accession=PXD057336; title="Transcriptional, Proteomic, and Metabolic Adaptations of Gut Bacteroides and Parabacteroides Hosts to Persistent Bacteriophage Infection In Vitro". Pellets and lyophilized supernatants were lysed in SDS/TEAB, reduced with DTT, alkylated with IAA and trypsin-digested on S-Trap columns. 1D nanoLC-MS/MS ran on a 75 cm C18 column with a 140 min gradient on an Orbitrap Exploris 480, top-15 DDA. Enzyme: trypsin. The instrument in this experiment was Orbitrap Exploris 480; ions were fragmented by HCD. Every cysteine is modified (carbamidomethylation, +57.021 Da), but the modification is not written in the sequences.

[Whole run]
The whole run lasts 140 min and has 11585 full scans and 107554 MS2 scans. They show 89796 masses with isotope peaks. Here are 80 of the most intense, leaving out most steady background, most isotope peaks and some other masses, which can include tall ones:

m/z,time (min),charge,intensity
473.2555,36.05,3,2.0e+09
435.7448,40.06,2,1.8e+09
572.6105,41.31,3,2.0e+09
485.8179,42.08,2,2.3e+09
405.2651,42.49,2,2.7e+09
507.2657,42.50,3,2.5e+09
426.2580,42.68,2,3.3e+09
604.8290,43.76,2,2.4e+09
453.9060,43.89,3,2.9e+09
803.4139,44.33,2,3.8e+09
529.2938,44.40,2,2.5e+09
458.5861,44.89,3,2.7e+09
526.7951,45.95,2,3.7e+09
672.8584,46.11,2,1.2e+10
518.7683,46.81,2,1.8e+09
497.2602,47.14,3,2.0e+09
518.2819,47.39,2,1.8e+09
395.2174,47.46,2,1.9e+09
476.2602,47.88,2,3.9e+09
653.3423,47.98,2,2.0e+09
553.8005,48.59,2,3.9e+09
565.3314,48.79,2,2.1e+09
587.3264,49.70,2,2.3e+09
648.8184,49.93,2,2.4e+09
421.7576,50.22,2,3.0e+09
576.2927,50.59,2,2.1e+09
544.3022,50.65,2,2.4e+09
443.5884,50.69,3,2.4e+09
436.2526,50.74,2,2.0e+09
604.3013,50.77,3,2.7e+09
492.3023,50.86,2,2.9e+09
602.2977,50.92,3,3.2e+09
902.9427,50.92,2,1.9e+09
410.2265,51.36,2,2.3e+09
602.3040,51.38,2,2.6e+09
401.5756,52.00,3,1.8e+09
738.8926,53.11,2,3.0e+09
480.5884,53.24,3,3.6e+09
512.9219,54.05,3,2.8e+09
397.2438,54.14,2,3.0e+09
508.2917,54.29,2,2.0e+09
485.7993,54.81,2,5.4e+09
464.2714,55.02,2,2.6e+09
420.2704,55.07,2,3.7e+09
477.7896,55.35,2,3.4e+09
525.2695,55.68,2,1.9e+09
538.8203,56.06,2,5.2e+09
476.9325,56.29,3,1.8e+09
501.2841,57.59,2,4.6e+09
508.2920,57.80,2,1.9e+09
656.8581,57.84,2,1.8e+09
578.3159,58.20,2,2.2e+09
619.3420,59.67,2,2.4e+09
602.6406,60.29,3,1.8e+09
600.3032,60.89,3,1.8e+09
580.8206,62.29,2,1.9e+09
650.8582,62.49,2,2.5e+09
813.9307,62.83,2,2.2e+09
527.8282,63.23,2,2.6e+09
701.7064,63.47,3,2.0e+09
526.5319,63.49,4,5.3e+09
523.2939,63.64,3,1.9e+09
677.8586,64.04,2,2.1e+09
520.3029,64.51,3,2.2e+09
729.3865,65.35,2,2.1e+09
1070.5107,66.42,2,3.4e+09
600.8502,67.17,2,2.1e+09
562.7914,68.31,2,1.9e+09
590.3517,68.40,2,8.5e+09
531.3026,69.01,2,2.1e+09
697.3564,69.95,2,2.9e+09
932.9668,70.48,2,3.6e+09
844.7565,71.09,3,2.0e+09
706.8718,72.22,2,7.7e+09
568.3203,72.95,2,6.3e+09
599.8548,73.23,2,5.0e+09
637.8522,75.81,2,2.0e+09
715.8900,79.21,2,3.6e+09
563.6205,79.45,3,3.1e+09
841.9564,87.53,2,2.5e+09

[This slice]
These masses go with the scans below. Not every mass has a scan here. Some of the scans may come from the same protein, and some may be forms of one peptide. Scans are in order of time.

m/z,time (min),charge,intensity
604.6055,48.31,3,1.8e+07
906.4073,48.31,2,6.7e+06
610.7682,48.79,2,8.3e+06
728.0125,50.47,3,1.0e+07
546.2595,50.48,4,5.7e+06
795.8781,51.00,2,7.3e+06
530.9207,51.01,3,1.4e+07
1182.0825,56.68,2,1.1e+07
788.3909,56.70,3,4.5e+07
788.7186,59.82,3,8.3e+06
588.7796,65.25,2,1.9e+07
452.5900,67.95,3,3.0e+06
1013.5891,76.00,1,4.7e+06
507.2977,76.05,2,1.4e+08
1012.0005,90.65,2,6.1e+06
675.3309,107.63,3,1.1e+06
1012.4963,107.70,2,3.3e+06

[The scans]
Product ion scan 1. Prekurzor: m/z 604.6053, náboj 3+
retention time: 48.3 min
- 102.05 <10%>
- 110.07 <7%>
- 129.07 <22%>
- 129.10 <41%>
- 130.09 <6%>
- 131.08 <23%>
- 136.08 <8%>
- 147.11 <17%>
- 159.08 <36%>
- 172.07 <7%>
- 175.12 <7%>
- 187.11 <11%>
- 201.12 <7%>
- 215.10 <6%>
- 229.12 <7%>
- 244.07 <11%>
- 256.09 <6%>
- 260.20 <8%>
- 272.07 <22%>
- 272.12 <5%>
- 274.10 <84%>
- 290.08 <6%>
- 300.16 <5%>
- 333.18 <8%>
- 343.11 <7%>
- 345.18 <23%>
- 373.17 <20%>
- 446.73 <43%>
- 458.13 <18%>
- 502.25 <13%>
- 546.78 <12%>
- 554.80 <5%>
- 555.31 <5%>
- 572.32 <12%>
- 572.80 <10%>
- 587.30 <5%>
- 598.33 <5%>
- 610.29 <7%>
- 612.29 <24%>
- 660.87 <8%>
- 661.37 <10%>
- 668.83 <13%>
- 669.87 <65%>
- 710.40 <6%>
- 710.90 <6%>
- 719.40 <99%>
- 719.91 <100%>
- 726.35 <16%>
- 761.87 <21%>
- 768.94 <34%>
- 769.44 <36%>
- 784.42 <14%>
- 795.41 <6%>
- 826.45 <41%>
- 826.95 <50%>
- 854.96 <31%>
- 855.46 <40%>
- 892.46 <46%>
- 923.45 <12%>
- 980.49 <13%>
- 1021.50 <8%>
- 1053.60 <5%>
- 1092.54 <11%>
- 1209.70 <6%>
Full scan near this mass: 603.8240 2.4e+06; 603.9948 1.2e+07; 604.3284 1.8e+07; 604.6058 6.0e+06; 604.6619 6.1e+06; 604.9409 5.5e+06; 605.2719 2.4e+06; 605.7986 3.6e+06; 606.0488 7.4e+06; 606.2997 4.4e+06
Assignments: 175.12: y1 +R | 610.29: y5 | 795.41: y7 +GK | 892.46: y8 +P | 446.73: y8^2+ | 1021.50: y9 +E | 1092.54: y10 +A | 546.78: y10^2+ | 612.29: y11^2+ +M | 668.83: y12^2+ +L | 726.35: y13^2+ +D | 761.87: y14^2+ +A | 290.08: b2 +EC | 502.25: y9-H2O^2+ | 272.07: b2-H2O | 343.11: b3-H2O | 458.13: b4-H2O | 102.05: a1 | 300.16: int ADL | 136.08: imm(Y)
Suggested sequence: ECADLMAEPGKNTYGR (high)
Further peaks fit a co-eluting peptide: TGDVVEGVIRPPKEGEK, charge 3, m/z 603.99; its peaks: 147.11: y1 | 159.08: b2 | 274.10: b3 | 333.18: y3 | 373.17: b4 | 784.42: y7 | 1053.60: y9 | 1209.70: y11

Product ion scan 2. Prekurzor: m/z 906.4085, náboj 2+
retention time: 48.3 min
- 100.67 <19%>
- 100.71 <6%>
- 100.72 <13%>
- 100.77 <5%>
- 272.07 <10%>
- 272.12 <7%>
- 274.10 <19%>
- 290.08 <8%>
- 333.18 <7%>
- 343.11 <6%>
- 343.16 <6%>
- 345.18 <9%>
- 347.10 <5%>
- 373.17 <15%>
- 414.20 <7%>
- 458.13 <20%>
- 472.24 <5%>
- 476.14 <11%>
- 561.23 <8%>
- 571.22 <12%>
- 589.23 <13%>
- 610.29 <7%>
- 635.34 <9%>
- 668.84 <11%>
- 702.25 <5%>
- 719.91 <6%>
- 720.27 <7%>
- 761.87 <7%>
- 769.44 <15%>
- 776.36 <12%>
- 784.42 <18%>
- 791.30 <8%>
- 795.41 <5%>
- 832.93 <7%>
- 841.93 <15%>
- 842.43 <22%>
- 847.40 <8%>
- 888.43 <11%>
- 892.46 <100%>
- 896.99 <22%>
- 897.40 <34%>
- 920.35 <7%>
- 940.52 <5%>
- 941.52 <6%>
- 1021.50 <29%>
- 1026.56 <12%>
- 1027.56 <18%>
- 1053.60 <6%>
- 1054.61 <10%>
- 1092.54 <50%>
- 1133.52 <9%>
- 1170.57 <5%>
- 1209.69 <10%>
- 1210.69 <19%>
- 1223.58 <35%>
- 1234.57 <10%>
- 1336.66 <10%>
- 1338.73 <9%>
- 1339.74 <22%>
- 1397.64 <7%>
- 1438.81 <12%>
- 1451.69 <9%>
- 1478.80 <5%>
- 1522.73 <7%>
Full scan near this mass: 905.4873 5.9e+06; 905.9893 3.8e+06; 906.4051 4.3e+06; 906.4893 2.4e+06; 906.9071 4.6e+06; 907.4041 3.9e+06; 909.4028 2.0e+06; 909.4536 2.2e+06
The same neutral mass as scan 1, at another charge and at about the same time. Recurring here: scan 1's b2, y5, y7, y8, y9, y10, y12^2+ and y14^2+.
Assignments: 610.29: y5 | 795.41: y7 +GK | 892.46: y8 +P | 1021.50: y9 +E | 1092.54: y10 +A | 1223.58: y11 +M | 1336.66: y12 +L | 668.84: y12^2+ | 1451.69: y13 +D | 1522.73: y14 +A | 761.87: y14^2+ | 290.08: b2 +EC | 476.14: b4 +AD | 589.23: b5 +L | 720.27: b6 +M | 791.30: b7 +A | 920.35: b8 +E | 272.07: b2-H2O | 343.11: b3-H2O | 458.13: b4-H2O | 571.22: b5-H2O | 702.25: b6-H2O | 561.23: a5 | 897.40: prec-H2O^2+ | 347.10: int CAD
Suggested sequence: ECADLMAEPGKNTYGR (high)
Further peaks fit a co-eluting peptide: TGDVVEGVIRPPKEGEK, charge 2, m/z 905.49; its peaks: 274.10: b3 | 333.18: y3 | 373.17: b4 | 472.24: b5 | 784.42: y7 | 940.52: y8 | 1026.56: b10 | 1053.60: y9 | 1209.69: y11 | 1338.73: y12

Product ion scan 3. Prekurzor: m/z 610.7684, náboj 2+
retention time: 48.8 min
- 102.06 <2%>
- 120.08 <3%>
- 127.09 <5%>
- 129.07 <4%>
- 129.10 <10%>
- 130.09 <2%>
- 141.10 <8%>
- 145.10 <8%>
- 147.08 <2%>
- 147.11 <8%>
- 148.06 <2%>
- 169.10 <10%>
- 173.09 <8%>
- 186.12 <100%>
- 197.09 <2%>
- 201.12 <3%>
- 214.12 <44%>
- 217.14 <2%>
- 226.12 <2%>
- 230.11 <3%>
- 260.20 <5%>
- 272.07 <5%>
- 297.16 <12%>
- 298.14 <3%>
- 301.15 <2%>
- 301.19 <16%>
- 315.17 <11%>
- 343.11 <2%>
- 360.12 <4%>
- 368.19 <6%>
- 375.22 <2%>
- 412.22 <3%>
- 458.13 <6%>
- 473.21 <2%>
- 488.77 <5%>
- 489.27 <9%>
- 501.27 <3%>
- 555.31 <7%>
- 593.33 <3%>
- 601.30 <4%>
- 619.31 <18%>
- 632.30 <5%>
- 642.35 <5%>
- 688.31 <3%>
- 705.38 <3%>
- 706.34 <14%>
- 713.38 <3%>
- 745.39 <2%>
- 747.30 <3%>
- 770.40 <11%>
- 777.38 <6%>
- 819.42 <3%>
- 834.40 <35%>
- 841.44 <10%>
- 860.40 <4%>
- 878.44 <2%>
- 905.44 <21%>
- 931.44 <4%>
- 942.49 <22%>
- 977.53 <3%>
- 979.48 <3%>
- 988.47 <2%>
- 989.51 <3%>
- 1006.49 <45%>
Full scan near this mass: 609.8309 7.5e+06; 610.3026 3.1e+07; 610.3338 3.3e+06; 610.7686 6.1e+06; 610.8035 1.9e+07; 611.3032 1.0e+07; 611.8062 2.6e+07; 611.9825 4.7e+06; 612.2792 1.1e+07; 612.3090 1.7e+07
Compared with scan 2, the neutral mass is about 591.28 Da lighter. Moved by the same mass: that scan's y8 to 301.19 (y3 here), y10 to 501.27 (y5 here), y11 to 632.30 (y6 here), y12 to 745.39 (y7 here), y14 to 931.44 (y9 here).
Assignments: 147.11: y1 +K | 301.19: y3 +PG | 501.27: y5 +AE | 632.30: y6 +M | 745.39: y7 +L | 931.44: y9 +AD | 129.10: y1-H2O | 130.09: y1-NH3 | 186.12: y2-H2O | 412.22: y4-H2O | 272.07: b2-H2O | 343.11: b3-H2O | 458.13: b4-H2O | 102.06: a1
Suggested sequence: ECADLMAEPGK (fairly high)
Further peaks fit a co-eluting peptide: NVTAGASPM(ox)DIK, charge 2, m/z 610.30; its peaks: 214.12: b2 | 260.20: y2 | 315.17: b3 | 375.22: y3 | 619.31: y5 | 706.34: y6 | 777.38: y7 | 834.40: y8 | 905.44: y9 | 1006.49: y10

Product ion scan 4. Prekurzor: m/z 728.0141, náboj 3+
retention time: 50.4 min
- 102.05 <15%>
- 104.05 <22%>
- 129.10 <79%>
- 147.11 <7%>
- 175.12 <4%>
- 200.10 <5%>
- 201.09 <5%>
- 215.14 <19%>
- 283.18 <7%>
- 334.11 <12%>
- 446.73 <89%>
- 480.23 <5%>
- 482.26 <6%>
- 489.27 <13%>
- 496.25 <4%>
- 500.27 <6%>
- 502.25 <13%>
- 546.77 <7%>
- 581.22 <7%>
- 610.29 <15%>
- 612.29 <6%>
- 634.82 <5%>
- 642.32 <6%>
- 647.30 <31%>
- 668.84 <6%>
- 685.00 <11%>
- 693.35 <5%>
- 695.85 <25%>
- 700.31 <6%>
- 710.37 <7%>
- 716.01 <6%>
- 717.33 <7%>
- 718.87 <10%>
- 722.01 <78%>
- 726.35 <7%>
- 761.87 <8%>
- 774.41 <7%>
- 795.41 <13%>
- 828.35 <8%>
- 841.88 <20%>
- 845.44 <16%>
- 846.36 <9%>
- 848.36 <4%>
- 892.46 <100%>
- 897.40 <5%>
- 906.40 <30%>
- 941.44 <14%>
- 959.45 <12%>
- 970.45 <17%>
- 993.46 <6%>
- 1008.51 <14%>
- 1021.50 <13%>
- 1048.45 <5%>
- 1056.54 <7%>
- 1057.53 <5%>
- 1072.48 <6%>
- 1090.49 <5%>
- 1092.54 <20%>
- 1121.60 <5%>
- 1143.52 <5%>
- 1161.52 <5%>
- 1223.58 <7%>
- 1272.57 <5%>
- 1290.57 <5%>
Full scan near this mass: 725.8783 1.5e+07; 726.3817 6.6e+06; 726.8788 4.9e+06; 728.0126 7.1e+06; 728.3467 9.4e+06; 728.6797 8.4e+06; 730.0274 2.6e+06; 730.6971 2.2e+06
Against scan 2, the neutral mass is about 370.22 Da heavier. The peaks in common include scan 2's y5, y7, y8, y9, y10, y11, y12^2+ and y14^2+. Shifted by that mass: scan 2's b4 to 846.36 (b7 here), b5 to 959.45 (b8 here), b6 to 1090.49 (b9 here), b7 to 1161.52 (b10 here), b8 to 1290.57 (b11 here).
Assignments: 175.12: y1 +R | 496.25: y4 +TYG | 610.29: y5 +N | 795.41: y7 +GK | 892.46: y8 +P | 446.73: y8^2+ | 1021.50: y9 +E | 1092.54: y10 +A | 546.77: y10^2+ | 1223.58: y11 +M | 612.29: y11^2+ | 668.84: y12^2+ +L | 726.35: y13^2+ +D | 761.87: y14^2+ +A | 841.88: y15^2+ +C | 906.40: y16^2+ +E | 970.45: y17^2+ +K | 647.30: y17^3+ | 685.00: y18^3+ +L | 500.27: b4 | 846.36: b7 +CAD | 959.45: b8 +L | 480.23: b8^2+ | 1090.49: b9 +M | 1161.52: b10 +A | 1290.57: b11 +E | 502.25: y9-H2O^2+ | 897.40: y16-H2O^2+ | 482.26: b4-H2O | 828.35: b7-H2O | 941.44: b8-H2O | 1072.48: b9-H2O | 1143.52: b10-H2O | 1272.57: b11-H2O | 102.05: a1 | 215.14: a2 | 722.01: prec-H2O^3+ | 201.09: int AE | 283.18: int PGK | 104.05: imm(M)
Suggested sequence: ELKECADLMAEPGKNTYGR (high)

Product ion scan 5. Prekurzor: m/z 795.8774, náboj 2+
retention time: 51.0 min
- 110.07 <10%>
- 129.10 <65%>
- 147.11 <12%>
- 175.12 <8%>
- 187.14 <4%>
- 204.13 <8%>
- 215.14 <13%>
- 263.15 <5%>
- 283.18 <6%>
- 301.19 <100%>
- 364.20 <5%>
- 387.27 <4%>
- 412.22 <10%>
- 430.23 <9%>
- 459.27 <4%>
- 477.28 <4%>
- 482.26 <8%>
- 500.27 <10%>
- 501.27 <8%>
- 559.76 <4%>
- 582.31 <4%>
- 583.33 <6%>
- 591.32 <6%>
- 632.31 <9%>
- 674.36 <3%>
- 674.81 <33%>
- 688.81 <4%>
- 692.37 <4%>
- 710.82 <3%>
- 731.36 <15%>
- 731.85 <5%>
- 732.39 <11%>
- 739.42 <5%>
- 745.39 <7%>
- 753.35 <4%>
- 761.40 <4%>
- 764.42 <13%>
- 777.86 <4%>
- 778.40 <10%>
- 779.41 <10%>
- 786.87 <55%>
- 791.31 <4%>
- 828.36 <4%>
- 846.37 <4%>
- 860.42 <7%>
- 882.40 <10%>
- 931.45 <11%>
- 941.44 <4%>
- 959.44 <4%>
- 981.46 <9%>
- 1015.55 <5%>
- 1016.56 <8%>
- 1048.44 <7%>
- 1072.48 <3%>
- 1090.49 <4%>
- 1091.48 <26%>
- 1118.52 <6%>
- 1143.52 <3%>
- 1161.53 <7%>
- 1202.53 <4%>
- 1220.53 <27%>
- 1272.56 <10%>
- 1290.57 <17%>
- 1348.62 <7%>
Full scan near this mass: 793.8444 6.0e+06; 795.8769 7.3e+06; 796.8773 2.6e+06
Relative to scan 3, the neutral mass is about 370.22 Da heavier. The peaks in common include that scan's y1, y3, y5, y6, y7 and y9.
Assignments: 147.11: y1 +K | 204.13: y2 +G | 301.19: y3 +P | 430.23: y4 +E | 501.27: y5 +A | 632.31: y6 +M | 745.39: y7 +L | 860.42: y8 +D | 931.45: y9 +A | 1091.48: y10 +C | 1220.53: y11 +E | 1348.62: y12 +K | 674.81: y12^2+ | 731.36: y13^2+ +L | 500.27: b4 | 846.37: b7 +CAD | 959.44: b8 +L | 1090.49: b9 +M | 1161.53: b10 +A | 1290.57: b11 +E | 129.10: y1-H2O | 283.18: y3-H2O | 412.22: y4-H2O | 364.20: y7-H2O^2+ | 1202.53: y11-H2O | 482.26: b4-H2O | 828.36: b7-H2O | 941.44: b8-H2O | 1072.48: b9-H2O | 1143.52: b10-H2O | 1272.56: b11-H2O | 215.14: a2 | 786.87: prec-H2O^2+
Suggested sequence: ELKECADLMAEPGK (high)

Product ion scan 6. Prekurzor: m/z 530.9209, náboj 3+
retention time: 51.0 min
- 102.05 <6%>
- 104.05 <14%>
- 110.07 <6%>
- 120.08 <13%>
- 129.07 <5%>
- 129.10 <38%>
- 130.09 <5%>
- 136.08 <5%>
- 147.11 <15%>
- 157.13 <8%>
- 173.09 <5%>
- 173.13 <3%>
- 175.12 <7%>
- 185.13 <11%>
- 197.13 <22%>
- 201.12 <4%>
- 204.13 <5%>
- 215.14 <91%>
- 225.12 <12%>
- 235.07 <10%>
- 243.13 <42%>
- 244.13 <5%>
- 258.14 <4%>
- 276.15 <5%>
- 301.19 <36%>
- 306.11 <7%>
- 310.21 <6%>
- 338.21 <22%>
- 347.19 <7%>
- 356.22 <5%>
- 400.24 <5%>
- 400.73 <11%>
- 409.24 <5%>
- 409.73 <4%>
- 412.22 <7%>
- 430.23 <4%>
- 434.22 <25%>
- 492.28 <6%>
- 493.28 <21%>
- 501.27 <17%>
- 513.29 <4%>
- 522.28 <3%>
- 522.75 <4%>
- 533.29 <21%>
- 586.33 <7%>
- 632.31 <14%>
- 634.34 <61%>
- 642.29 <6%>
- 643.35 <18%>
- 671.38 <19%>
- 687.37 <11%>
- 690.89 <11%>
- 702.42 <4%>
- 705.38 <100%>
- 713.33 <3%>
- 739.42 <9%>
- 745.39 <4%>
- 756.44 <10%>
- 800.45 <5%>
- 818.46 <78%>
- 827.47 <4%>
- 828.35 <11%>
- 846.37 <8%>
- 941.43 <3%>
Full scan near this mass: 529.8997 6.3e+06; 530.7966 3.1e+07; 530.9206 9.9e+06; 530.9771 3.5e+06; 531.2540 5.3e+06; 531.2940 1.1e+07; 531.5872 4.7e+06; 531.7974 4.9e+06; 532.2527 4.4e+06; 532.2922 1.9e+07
Same neutral mass as scan 5, in a different charge state and at about the same time. The peaks in common include scan 5's b7, y1, y2, y3, y4, y5, y6 and y7.
Assignments: 147.11: y1 +K | 204.13: y2 +G | 301.19: y3 +P | 430.23: y4 +E | 501.27: y5 +A | 632.31: y6 +M | 745.39: y7 +L | 243.13: b2 +EL | 846.37: b7 | 129.10: y1-H2O | 130.09: y1-NH3 | 412.22: y4-H2O | 225.12: b2-H2O | 642.29: b5-H2O | 713.33: b6-H2O | 828.35: b7-H2O | 941.43: b8-H2O | 102.05: a1 | 215.14: a2 | 104.05: imm(M)
Suggested sequence: ELKECADLMAEPGK (high)
Further peaks fit a co-eluting peptide: EIIATVSAEK, charge 2, m/z 530.80; its peaks: 276.15: y2 | 347.19: y3 | 356.22: b3 | 434.22: y4 | 533.29: y5 | 634.34: y6 | 705.38: y7 | 818.46: y8

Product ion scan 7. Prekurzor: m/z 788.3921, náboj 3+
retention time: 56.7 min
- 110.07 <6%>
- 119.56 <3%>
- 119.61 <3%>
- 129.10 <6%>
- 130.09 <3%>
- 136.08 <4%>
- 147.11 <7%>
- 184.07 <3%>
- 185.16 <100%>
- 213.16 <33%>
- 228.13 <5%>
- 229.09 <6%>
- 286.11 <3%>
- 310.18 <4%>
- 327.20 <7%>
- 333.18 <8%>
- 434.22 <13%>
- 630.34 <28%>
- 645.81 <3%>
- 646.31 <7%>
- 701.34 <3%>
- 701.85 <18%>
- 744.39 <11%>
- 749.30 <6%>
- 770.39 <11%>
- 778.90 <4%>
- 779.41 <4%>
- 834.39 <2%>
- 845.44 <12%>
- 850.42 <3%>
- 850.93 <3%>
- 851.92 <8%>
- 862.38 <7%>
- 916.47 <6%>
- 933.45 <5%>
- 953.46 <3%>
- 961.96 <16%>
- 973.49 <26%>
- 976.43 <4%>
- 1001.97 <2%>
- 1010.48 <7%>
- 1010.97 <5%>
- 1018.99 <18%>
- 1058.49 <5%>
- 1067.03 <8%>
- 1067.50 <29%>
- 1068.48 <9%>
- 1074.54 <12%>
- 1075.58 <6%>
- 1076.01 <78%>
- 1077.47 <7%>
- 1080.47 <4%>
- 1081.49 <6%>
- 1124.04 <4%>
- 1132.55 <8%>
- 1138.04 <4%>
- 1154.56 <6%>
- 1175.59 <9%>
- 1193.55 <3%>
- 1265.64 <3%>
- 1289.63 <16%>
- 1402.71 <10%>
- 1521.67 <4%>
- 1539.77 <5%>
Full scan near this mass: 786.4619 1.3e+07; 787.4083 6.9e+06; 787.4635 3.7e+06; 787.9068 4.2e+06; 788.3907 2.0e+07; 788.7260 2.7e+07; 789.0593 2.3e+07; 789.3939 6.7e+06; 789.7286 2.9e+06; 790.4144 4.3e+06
Assignments: 147.11: y1 +K | 333.18: y3 +GE | 434.22: y4 +T | 630.34: y6 +PV | 744.39: y7 +N | 845.44: y8 +T | 916.47: y9 +A | 973.49: y10 +G | 1175.59: y12 +TT | 1402.71: y14 +LN | 1539.77: y15 +H | 770.39: y15^2+ | 851.92: y16^2+ +Y | 933.45: y17^2+ +Y | 961.96: y18^2+ +G | 1018.99: y19^2+ +N | 1076.01: y20^2+ +N | 1132.55: y21^2+ +I | 213.16: b2 +VI | 327.20: b3 +N | 1074.54: b9 | 1289.63: b11 +NT | 129.10: y1-H2O | 130.09: y1-NH3 | 953.46: y18-NH3^2+ | 1067.50: y20-NH3^2+ | 1124.04: y21-NH3^2+ | 310.18: b3-NH3 | 185.16: a2 | 228.13: int IN | 229.09: int NN | 286.11: int NNG | 110.07: imm(H) | 136.08: imm(Y)
Suggested sequence: VINNGYYHLNTTGATNPVTGEK (high)

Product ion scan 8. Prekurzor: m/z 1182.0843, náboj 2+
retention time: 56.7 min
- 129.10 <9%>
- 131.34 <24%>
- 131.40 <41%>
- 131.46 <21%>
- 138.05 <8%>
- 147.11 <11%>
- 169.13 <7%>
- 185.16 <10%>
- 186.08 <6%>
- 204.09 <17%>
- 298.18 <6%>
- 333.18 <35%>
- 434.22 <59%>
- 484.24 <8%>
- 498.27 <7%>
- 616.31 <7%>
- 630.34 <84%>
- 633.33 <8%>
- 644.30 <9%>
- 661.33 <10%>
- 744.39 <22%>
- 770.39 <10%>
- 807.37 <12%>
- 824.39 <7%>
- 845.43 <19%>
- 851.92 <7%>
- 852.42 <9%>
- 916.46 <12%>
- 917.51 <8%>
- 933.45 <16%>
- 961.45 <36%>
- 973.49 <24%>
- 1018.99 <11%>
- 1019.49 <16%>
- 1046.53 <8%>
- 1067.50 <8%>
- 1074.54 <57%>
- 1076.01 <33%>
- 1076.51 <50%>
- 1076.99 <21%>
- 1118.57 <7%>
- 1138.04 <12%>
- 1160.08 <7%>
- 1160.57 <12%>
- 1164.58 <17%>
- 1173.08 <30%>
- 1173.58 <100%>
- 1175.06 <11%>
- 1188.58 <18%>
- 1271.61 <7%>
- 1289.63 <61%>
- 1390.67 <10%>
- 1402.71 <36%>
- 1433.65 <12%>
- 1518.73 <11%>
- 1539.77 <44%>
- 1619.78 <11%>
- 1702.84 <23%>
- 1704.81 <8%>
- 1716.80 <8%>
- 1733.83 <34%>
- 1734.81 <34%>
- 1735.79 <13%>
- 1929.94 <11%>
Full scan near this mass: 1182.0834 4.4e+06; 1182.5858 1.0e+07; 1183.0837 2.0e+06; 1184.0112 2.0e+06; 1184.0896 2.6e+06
The same neutral mass as scan 7, in a different charge state and at about the same time. Recurring here: that scan's y10, y14, y15, y15^2+, y16^2+, y17^2+, y19^2+ and y20^2+.
Assignments: 147.11: y1 +K | 333.18: y3 +GE | 434.22: y4 +T | 630.34: y6 +PV | 744.39: y7 +N | 845.43: y8 +T | 973.49: y10 +GA | 1402.71: y14 | 1539.77: y15 +H | 770.39: y15^2+ | 1702.84: y16 +Y | 851.92: y16^2+ | 933.45: y17^2+ +Y | 1018.99: y19^2+ +NG | 1076.01: y20^2+ +N | 498.27: b5 | 661.33: b6 +Y | 824.39: b7 +Y | 961.45: b8 +H | 1074.54: b9 +L | 1188.58: b10 +N | 1289.63: b11 +T | 1390.67: b12 +T | 1518.73: b14 +GA | 1619.78: b15 +T | 1733.83: b16 +N | 1929.94: b18 +PV | 129.10: y1-H2O | 1067.50: y20-NH3^2+ | 644.30: b6-NH3 | 807.37: b7-NH3 | 1271.61: b11-H2O | 1716.80: b16-NH3 | 185.16: a2 | 633.33: a6 | 1046.53: a9 | 1173.08: prec-H2O^2+ | 1173.58: prec-NH3^2+ | 298.18: int PVT | 484.24: int PVTGE | 852.42: y16^2+ 13C | 1019.49: y19^2+ 13C | 1076.51: y20^2+ 13C
Suggested sequence: VINNGYYHLNTTGATNPVTGEK (high)

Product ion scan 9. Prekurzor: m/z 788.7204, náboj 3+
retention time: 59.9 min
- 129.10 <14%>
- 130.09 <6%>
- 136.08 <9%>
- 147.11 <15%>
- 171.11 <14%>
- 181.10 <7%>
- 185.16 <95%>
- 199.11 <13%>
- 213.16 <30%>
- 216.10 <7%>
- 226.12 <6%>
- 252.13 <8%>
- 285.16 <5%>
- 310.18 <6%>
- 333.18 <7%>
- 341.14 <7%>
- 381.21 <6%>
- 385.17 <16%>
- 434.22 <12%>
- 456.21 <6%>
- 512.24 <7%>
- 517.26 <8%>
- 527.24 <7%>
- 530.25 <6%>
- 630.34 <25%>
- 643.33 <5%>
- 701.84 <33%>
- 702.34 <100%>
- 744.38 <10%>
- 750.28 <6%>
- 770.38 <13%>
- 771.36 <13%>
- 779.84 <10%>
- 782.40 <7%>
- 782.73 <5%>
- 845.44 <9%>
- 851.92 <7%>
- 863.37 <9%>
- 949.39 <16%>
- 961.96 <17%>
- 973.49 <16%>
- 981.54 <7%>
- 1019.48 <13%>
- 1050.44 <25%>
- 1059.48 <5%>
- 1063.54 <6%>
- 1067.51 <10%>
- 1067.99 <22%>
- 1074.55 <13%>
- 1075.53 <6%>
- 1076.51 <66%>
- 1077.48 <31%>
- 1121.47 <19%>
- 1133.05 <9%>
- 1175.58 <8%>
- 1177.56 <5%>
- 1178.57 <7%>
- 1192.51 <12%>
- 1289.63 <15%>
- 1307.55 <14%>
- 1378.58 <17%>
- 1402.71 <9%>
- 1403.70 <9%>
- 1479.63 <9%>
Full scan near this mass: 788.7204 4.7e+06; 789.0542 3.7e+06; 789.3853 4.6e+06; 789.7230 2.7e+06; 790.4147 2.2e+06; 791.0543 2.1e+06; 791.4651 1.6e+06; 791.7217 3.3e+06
Against scan 7, the neutral mass is about 0.98 Da heavier. Shared peaks include that scan's y7, y8, y10, y12, y14, y15^2+, y16^2+ and y18^2+. Shifted by that mass, divided by the ion's charge: scan 7's b9 to 1075.53, y19^2+ to 1019.48, y20^2+ to 1076.51, y21^2+ to 1133.05.
Assignments: 147.11: y1 +K | 333.18: y3 +GE | 434.22: y4 +T | 630.34: y6 +PV | 744.38: y7 +N | 845.44: y8 +T | 973.49: y10 +GA | 1074.55: y11 +T | 1175.58: y12 +T | 1289.63: y13 +N | 1402.71: y14 +L | 770.38: y15^2+ +H | 851.92: y16^2+ +Y | 961.96: y18^2+ +GY | 1019.48: y19^2+ +N(deam) | 1076.51: y20^2+ +N | 1133.05: y21^2+ +I | 213.16: b2 +VI | 1075.53: b9 | 129.10: y1-H2O | 130.09: y1-NH3 | 1067.51: y20-H2O^2+ | 1067.99: y20-NH3^2+ | 310.18: b3-NH3 | 185.16: a2 | 782.73: prec-H2O^3+ | 216.10: int NT | 136.08: imm(Y)
Suggested sequence: VINN(deam)GYYHLNTTGATNPVTGEK (high)

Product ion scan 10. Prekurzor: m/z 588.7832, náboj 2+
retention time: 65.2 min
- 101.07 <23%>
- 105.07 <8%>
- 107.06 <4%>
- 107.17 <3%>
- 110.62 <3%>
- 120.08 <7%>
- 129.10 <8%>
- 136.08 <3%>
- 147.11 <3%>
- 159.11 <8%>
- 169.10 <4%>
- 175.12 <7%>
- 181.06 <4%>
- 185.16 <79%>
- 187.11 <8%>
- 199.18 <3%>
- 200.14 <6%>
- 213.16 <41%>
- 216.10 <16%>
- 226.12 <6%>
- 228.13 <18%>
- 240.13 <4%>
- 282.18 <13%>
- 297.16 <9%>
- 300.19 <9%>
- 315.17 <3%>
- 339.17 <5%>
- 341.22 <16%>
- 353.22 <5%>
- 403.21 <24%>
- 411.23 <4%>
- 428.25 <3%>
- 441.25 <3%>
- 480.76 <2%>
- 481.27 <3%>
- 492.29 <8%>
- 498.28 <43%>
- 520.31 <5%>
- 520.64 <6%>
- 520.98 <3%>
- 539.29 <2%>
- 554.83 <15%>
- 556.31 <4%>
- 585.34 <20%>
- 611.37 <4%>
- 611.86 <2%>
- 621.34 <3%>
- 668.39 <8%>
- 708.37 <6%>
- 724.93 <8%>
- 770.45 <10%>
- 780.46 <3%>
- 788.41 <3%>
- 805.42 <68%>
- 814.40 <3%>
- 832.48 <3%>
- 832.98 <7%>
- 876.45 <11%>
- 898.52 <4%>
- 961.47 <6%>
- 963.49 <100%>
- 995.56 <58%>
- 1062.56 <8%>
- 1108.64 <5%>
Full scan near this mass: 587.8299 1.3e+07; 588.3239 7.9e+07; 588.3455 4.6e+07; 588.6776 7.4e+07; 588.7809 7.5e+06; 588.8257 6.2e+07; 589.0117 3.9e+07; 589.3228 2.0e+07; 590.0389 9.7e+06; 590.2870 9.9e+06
Assignments: 147.11: y1 +K | 814.40: y6 | 961.47: y7 +F | 216.10: b2 +SQ | 129.10: y1-H2O | 101.07: imm(Q) | 120.08: imm(F) | 136.08: imm(Y)
Suggested sequence: SQFFEYVEK (fairly high)
Further peaks fit a co-eluting peptide: IVSAPSEGLFR, charge 2, m/z 588.32; its peaks: 175.12: y1 | 213.16: b2 | 300.19: b3 | 492.29: y4 | 621.34: y5 | 708.37: y6 | 805.42: y7 | 876.45: y8 | 963.49: y9 | 1062.56: y10

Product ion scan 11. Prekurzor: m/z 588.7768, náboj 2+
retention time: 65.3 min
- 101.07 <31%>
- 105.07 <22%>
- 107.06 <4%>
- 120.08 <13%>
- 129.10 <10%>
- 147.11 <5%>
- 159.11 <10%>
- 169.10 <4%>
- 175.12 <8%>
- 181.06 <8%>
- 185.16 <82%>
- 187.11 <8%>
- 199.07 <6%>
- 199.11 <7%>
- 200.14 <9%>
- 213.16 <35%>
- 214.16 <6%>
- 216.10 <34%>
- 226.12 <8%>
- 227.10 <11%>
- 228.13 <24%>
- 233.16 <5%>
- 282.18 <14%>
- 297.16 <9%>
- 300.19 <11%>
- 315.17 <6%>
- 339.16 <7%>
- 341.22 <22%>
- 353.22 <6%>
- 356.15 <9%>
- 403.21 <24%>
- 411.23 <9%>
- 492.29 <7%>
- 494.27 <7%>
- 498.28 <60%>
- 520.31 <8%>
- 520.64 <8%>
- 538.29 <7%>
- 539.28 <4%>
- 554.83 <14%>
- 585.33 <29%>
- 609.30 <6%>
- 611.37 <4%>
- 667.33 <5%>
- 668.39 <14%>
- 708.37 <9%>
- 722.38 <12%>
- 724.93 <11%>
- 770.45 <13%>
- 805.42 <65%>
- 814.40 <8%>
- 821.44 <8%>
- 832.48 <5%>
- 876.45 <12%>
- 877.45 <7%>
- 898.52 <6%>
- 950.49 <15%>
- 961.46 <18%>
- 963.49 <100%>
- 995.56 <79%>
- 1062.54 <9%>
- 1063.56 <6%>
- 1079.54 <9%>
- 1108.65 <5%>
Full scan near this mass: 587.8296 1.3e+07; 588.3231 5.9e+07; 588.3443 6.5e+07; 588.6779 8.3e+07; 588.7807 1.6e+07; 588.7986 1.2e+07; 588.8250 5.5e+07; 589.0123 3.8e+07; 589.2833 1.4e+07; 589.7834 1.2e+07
Same precursor as scan 10 and at about the same time. Recurring here: that scan's b2, y1, y6 and y7.
Assignments: 147.11: y1 +K | 538.29: y4 +YVE | 667.33: y5 +E | 814.40: y6 +F | 961.46: y7 +F | 216.10: b2 +SQ | 129.10: y1-H2O | 199.07: b2-NH3 | 101.07: imm(Q) | 120.08: imm(F)
Suggested sequence: SQFFEYVEK (fairly high)
Further peaks fit a co-eluting peptide: IVSAPSEGLFR, charge 2, m/z 588.32; its peaks: 175.12: y1 | 213.16: b2 | 300.19: b3 | 492.29: y4 | 708.37: y6 | 805.42: y7 | 876.45: y8 | 963.49: y9

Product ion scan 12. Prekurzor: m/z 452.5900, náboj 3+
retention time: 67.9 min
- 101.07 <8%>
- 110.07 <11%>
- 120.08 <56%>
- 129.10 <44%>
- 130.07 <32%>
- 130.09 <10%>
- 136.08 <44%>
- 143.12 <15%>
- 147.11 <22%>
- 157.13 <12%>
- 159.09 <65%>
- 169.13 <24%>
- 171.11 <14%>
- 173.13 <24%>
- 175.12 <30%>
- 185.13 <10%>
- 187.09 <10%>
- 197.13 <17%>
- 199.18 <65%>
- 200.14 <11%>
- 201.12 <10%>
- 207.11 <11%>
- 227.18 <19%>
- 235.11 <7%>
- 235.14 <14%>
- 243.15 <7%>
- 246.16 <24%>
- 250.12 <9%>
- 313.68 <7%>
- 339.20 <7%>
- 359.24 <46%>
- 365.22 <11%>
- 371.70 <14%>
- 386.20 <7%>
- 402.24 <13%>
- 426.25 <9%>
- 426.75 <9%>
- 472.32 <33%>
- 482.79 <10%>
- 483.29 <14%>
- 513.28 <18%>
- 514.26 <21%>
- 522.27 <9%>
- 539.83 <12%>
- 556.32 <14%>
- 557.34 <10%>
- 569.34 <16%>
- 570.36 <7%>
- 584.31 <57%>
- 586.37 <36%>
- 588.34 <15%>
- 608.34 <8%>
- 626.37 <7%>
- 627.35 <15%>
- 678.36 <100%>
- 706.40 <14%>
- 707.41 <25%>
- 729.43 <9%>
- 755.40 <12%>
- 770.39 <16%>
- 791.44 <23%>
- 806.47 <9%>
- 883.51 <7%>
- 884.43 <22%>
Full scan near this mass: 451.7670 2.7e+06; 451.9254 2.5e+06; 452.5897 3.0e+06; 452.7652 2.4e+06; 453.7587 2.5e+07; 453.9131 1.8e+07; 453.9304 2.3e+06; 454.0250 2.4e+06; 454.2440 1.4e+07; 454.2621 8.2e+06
Assignments: 175.12: y1 +R | 246.16: y2 +A | 359.24: y3 +L | 472.32: y4 +L | 586.37: y5 +N | 513.28: b5 | 584.31: b6 +A | 770.39: b7 +W | 884.43: b8 +N | 569.34: y5-NH3 | 556.32: a6 | 159.09: imm(W)
Suggested sequence: ADRVAAWNLLAR (high)

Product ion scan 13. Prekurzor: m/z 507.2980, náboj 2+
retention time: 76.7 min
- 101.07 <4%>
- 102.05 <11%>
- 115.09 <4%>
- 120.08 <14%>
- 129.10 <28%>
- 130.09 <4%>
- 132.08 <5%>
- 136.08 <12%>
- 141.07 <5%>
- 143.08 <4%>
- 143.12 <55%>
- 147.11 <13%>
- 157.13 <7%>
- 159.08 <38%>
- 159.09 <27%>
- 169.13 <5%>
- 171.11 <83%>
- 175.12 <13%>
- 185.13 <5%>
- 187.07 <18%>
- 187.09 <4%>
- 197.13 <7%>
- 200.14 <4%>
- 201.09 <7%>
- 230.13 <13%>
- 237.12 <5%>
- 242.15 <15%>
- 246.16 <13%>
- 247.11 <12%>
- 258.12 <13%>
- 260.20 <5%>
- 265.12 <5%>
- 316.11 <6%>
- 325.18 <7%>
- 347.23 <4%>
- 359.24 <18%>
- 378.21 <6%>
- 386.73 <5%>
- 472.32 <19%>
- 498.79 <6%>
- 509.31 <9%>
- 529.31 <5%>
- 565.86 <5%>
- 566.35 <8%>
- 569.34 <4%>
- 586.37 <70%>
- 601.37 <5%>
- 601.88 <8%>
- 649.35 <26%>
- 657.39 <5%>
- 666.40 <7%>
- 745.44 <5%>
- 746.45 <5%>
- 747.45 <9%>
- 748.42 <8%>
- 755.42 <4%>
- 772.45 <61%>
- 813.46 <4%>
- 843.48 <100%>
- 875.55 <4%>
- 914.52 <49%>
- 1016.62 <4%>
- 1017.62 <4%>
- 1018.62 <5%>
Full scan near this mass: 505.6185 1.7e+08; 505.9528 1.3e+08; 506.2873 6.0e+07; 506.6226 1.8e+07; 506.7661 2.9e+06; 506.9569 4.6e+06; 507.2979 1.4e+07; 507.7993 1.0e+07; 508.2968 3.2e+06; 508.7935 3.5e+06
Compared with scan 12, this peptide measures about 342.17 Da lighter. Shared peaks include that scan's y1, y2, y3, y4 and y5. Shifted by that mass: scan 12's b5 to 171.11 (b2 here), b6 to 242.15 (b3 here).
Assignments: 175.12: y1 +R | 246.16: y2 +A | 359.24: y3 +L | 472.32: y4 +L | 586.37: y5 +N | 772.45: y6 +W | 386.73: y6^2+ | 843.48: y7 +A | 914.52: y8 +A | 171.11: b2 +VA | 242.15: b3 +A | 569.34: y5-NH3 | 755.42: y6-NH3 | 378.21: y6-NH3^2+ | 143.12: a2 | 115.09: int AA-CO | 143.08: int AA | 157.13: int LA-CO | 185.13: int LA | 230.13: int AW-CO | 258.12: int AW | 159.09: imm(W)
Suggested sequence: VAAWNLLAR (high)

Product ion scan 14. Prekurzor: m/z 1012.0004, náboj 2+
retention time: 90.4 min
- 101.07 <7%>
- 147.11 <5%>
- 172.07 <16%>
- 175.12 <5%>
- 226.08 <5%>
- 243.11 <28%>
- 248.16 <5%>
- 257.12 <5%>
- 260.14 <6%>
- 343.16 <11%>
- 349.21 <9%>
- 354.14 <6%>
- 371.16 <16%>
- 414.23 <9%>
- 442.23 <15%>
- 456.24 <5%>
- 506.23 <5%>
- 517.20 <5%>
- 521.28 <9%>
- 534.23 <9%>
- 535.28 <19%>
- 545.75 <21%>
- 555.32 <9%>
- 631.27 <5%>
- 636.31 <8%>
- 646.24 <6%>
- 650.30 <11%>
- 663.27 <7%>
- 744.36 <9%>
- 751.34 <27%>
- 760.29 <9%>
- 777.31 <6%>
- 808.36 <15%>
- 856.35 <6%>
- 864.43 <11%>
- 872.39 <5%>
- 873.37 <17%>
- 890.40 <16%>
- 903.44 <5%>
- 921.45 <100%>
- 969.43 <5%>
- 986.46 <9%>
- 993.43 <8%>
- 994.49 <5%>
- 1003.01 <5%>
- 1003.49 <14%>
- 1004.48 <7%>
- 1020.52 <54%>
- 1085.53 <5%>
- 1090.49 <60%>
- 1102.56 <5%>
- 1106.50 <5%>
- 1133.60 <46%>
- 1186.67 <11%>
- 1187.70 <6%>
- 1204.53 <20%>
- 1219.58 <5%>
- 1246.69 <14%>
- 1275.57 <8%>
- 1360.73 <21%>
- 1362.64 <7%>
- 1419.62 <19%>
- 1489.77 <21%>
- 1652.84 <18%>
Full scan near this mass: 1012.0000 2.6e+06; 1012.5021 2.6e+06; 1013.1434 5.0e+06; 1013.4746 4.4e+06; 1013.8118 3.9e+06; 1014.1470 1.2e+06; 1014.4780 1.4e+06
Assignments: 147.11: y1 +K | 248.16: y2 +T | 349.21: y3 +T | 535.28: y5 +GE | 650.30: y6 +D | 751.34: y7 +T | 864.43: y8 +L | 921.45: y9 +G | 1020.52: y10 +V | 1133.60: y11 +L | 1246.69: y12 +L | 1360.73: y13 +N | 1489.77: y14 +E | 1652.84: y15 +Y | 172.07: b2 +NG | 243.11: b3 +A | 371.16: b4 +Q | 534.23: b5 +Y | 663.27: b6 +E | 777.31: b7 +N | 890.40: b8 +L | 1003.49: b9 +L | 1102.56: b10 +V | 903.44: y9-H2O | 226.08: b3-NH3 | 354.14: b4-NH3 | 517.20: b5-NH3 | 646.24: b6-NH3 | 760.29: b7-NH3 | 872.39: b8-H2O | 873.37: b8-NH3 | 986.46: b9-NH3 | 1085.53: b10-NH3 | 1003.01: prec-H2O^2+ | 257.12: int GAQ | 101.07: imm(Q)
Suggested sequence: NGAQYENLLVGLTDGETTK (high)

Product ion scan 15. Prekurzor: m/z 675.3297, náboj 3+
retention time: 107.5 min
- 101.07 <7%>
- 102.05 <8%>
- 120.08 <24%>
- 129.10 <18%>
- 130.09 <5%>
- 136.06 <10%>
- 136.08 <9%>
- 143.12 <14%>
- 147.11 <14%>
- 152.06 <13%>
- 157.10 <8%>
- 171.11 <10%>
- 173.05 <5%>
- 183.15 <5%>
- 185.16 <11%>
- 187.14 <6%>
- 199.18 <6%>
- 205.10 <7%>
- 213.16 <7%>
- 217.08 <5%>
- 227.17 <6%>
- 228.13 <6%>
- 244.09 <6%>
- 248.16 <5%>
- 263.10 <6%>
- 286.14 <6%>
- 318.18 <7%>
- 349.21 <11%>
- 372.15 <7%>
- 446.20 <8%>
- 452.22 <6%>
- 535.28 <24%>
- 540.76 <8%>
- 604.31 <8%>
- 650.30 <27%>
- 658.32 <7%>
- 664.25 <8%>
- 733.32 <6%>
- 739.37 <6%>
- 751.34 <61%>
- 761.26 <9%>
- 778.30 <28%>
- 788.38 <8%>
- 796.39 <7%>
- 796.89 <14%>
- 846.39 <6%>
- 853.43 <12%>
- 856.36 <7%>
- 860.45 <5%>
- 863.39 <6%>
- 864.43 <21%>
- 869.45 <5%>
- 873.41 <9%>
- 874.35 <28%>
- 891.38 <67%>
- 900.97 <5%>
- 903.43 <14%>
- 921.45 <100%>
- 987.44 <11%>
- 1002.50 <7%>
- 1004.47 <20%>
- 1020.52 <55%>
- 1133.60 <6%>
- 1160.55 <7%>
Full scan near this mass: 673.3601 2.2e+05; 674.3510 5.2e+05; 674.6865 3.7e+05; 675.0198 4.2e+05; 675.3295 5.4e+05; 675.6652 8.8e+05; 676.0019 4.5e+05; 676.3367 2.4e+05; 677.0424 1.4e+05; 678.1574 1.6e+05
Relative to scan 14, this peptide measures about 0.98 Da heavier. Shared peaks include that scan's y3, y5, y6, y7, y8, y9, y10 and y11. Shifted by that mass: that scan's b2 to 173.05, b3 to 244.09, b4 to 372.15, b6 to 664.25, b7 to 778.30.
Assignments: 147.11: y1 +K | 248.16: y2 +T | 349.21: y3 +T | 535.28: y5 +GE | 650.30: y6 +D | 751.34: y7 +T | 864.43: y8 +L | 921.45: y9 +G | 1020.52: y10 +V | 1133.60: y11 +L | 173.05: b2 +N(deam)G | 244.09: b3 +A | 372.15: b4 +Q | 664.25: b6 +YE | 778.30: b7 +N | 891.38: b8 +L | 1004.47: b9 +L | 1160.55: b11 +VG | 129.10: y1-H2O | 130.09: y1-NH3 | 903.43: y9-H2O | 452.22: y9-H2O^2+ | 1002.50: y10-H2O | 761.26: b7-NH3 | 874.35: b8-NH3 | 987.44: b9-NH3 | 863.39: a8 | 143.12: int GL-CO | 157.10: int VG | 171.11: int GL | 185.16: int LV-CO | 199.18: int LL-CO | 213.16: int LV | 217.08: int TD | 227.17: int LL | 228.13: int NL | 101.07: imm(Q) | 102.05: imm(E) | 136.08: imm(Y)
Suggested sequence: N(deam)GAQYENLLVGLTDGETTK (fairly high)

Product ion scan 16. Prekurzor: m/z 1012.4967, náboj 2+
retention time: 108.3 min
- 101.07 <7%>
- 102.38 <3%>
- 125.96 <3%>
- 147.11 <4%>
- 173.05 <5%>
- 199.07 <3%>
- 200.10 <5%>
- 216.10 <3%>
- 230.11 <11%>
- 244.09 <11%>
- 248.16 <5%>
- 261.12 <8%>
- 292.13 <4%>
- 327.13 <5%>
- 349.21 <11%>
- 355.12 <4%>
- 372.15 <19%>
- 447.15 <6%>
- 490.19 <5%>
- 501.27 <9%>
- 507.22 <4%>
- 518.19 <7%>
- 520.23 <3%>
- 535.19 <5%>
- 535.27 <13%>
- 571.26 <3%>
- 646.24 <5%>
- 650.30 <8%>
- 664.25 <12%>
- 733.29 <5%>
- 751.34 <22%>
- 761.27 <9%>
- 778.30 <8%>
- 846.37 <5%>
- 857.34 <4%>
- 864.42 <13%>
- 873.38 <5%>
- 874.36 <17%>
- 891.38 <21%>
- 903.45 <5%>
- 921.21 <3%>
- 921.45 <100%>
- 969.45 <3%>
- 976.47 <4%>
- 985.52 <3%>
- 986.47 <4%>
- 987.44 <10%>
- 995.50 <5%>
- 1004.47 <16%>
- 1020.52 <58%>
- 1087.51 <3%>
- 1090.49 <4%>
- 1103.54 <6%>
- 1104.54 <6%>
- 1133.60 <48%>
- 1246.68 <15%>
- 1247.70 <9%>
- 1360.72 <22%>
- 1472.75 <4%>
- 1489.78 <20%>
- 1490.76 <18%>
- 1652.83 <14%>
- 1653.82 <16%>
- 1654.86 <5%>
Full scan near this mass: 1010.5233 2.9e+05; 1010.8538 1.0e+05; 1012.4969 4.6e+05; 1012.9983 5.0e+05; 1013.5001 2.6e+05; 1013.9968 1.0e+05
The same neutral mass as scan 15, at another charge. Recurring here: that scan's y3, y5, y6, y7, y8, y9, y10 and y11.
Assignments: 147.11: y1 +K | 248.16: y2 +T | 349.21: y3 +T | 535.27: y5 +GE | 650.30: y6 +D | 751.34: y7 +T | 864.42: y8 +L | 921.45: y9 +G | 1020.52: y10 +V | 1133.60: y11 +L | 1246.68: y12 +L | 1360.72: y13 +N | 1489.78: y14 +E | 1652.83: y15 +Y | 173.05: b2 +N(deam)G | 244.09: b3 +A | 372.15: b4 +Q | 664.25: b6 +YE | 778.30: b7 +N | 891.38: b8 +L | 1004.47: b9 +L | 1103.54: b10 +V | 903.45: y9-H2O | 1472.75: y14-NH3 | 355.12: b4-NH3 | 518.19: b5-NH3 | 646.24: b6-H2O | 761.27: b7-NH3 | 874.36: b8-NH3 | 987.44: b9-NH3 | 216.10: a3 | 976.47: a9 | 200.10: int AQ | 292.13: int QY | 101.07: imm(Q) | 1104.54: b10 13C
Suggested sequence: N(deam)GAQYENLLVGLTDGETTK (high)

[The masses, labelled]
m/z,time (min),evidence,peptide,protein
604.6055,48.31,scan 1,ECADLMAEPGKNTYGR,RagB/SusD family nutrient uptake outer membrane protein (A0A415NA75)
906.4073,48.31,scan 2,ECADLMAEPGKNTYGR,RagB/SusD family nutrient uptake outer membrane protein (A0A415NA75)
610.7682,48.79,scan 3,ECADLMAEPGK,RagB/SusD family nutrient uptake outer membrane protein (A0A415NA75)
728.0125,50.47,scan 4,ELKECADLMAEPGKNTYGR,RagB/SusD family nutrient uptake outer membrane protein (A0A415NA75)
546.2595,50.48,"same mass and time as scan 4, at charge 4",ELKECADLMAEPGKNTYGR,RagB/SusD family nutrient uptake outer membrane protein (A0A415NA75)
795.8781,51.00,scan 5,ELKECADLMAEPGK,RagB/SusD family nutrient uptake outer membrane protein (A0A415NA75)
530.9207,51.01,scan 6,ELKECADLMAEPGK,RagB/SusD family nutrient uptake outer membrane protein (A0A415NA75)
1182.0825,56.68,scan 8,VINNGYYHLNTTGATNPVTGEK,RagB/SusD family nutrient uptake outer membrane protein (A0A415NA75)
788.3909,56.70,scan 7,VINNGYYHLNTTGATNPVTGEK,RagB/SusD family nutrient uptake outer membrane protein (A0A415NA75)
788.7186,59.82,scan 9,VINN(deam)GYYHLNTTGATNPVTGEK,RagB/SusD family nutrient uptake outer membrane protein (A0A415NA75)
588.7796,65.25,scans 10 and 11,SQFFEYVEK,RagB/SusD family nutrient uptake outer membrane protein (A0A415NA75)
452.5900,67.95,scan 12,ADRVAAWNLLAR,RagB/SusD family nutrient uptake outer membrane protein (A0A415NA75)
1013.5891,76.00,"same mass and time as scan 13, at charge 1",VAAWNLLAR,RagB/SusD family nutrient uptake outer membrane protein (A0A415NA75)
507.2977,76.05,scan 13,VAAWNLLAR,RagB/SusD family nutrient uptake outer membrane protein (A0A415NA75)
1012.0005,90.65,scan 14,NGAQYENLLVGLTDGETTK,RagB/SusD family nutrient uptake outer membrane protein (A0A415NA75)
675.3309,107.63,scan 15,N(deam)GAQYENLLVGLTDGETTK,RagB/SusD family nutrient uptake outer membrane protein (A0A415NA75)
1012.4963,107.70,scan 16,N(deam)GAQYENLLVGLTDGETTK,RagB/SusD family nutrient uptake outer membrane protein (A0A415NA75)

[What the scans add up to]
- Scans 1, 2, 3, 4, 5, 6, 7, 8, 9, 10, 11, 12, 13, 14, 15 and 16: 9 peptides of RagB/SusD family nutrient uptake outer membrane protein (DWZ95_09575, A0A415NA75, Bacteroides intestinalis). These scans cover residues 187-226, 250-271 and 286-304 of its 541 residues.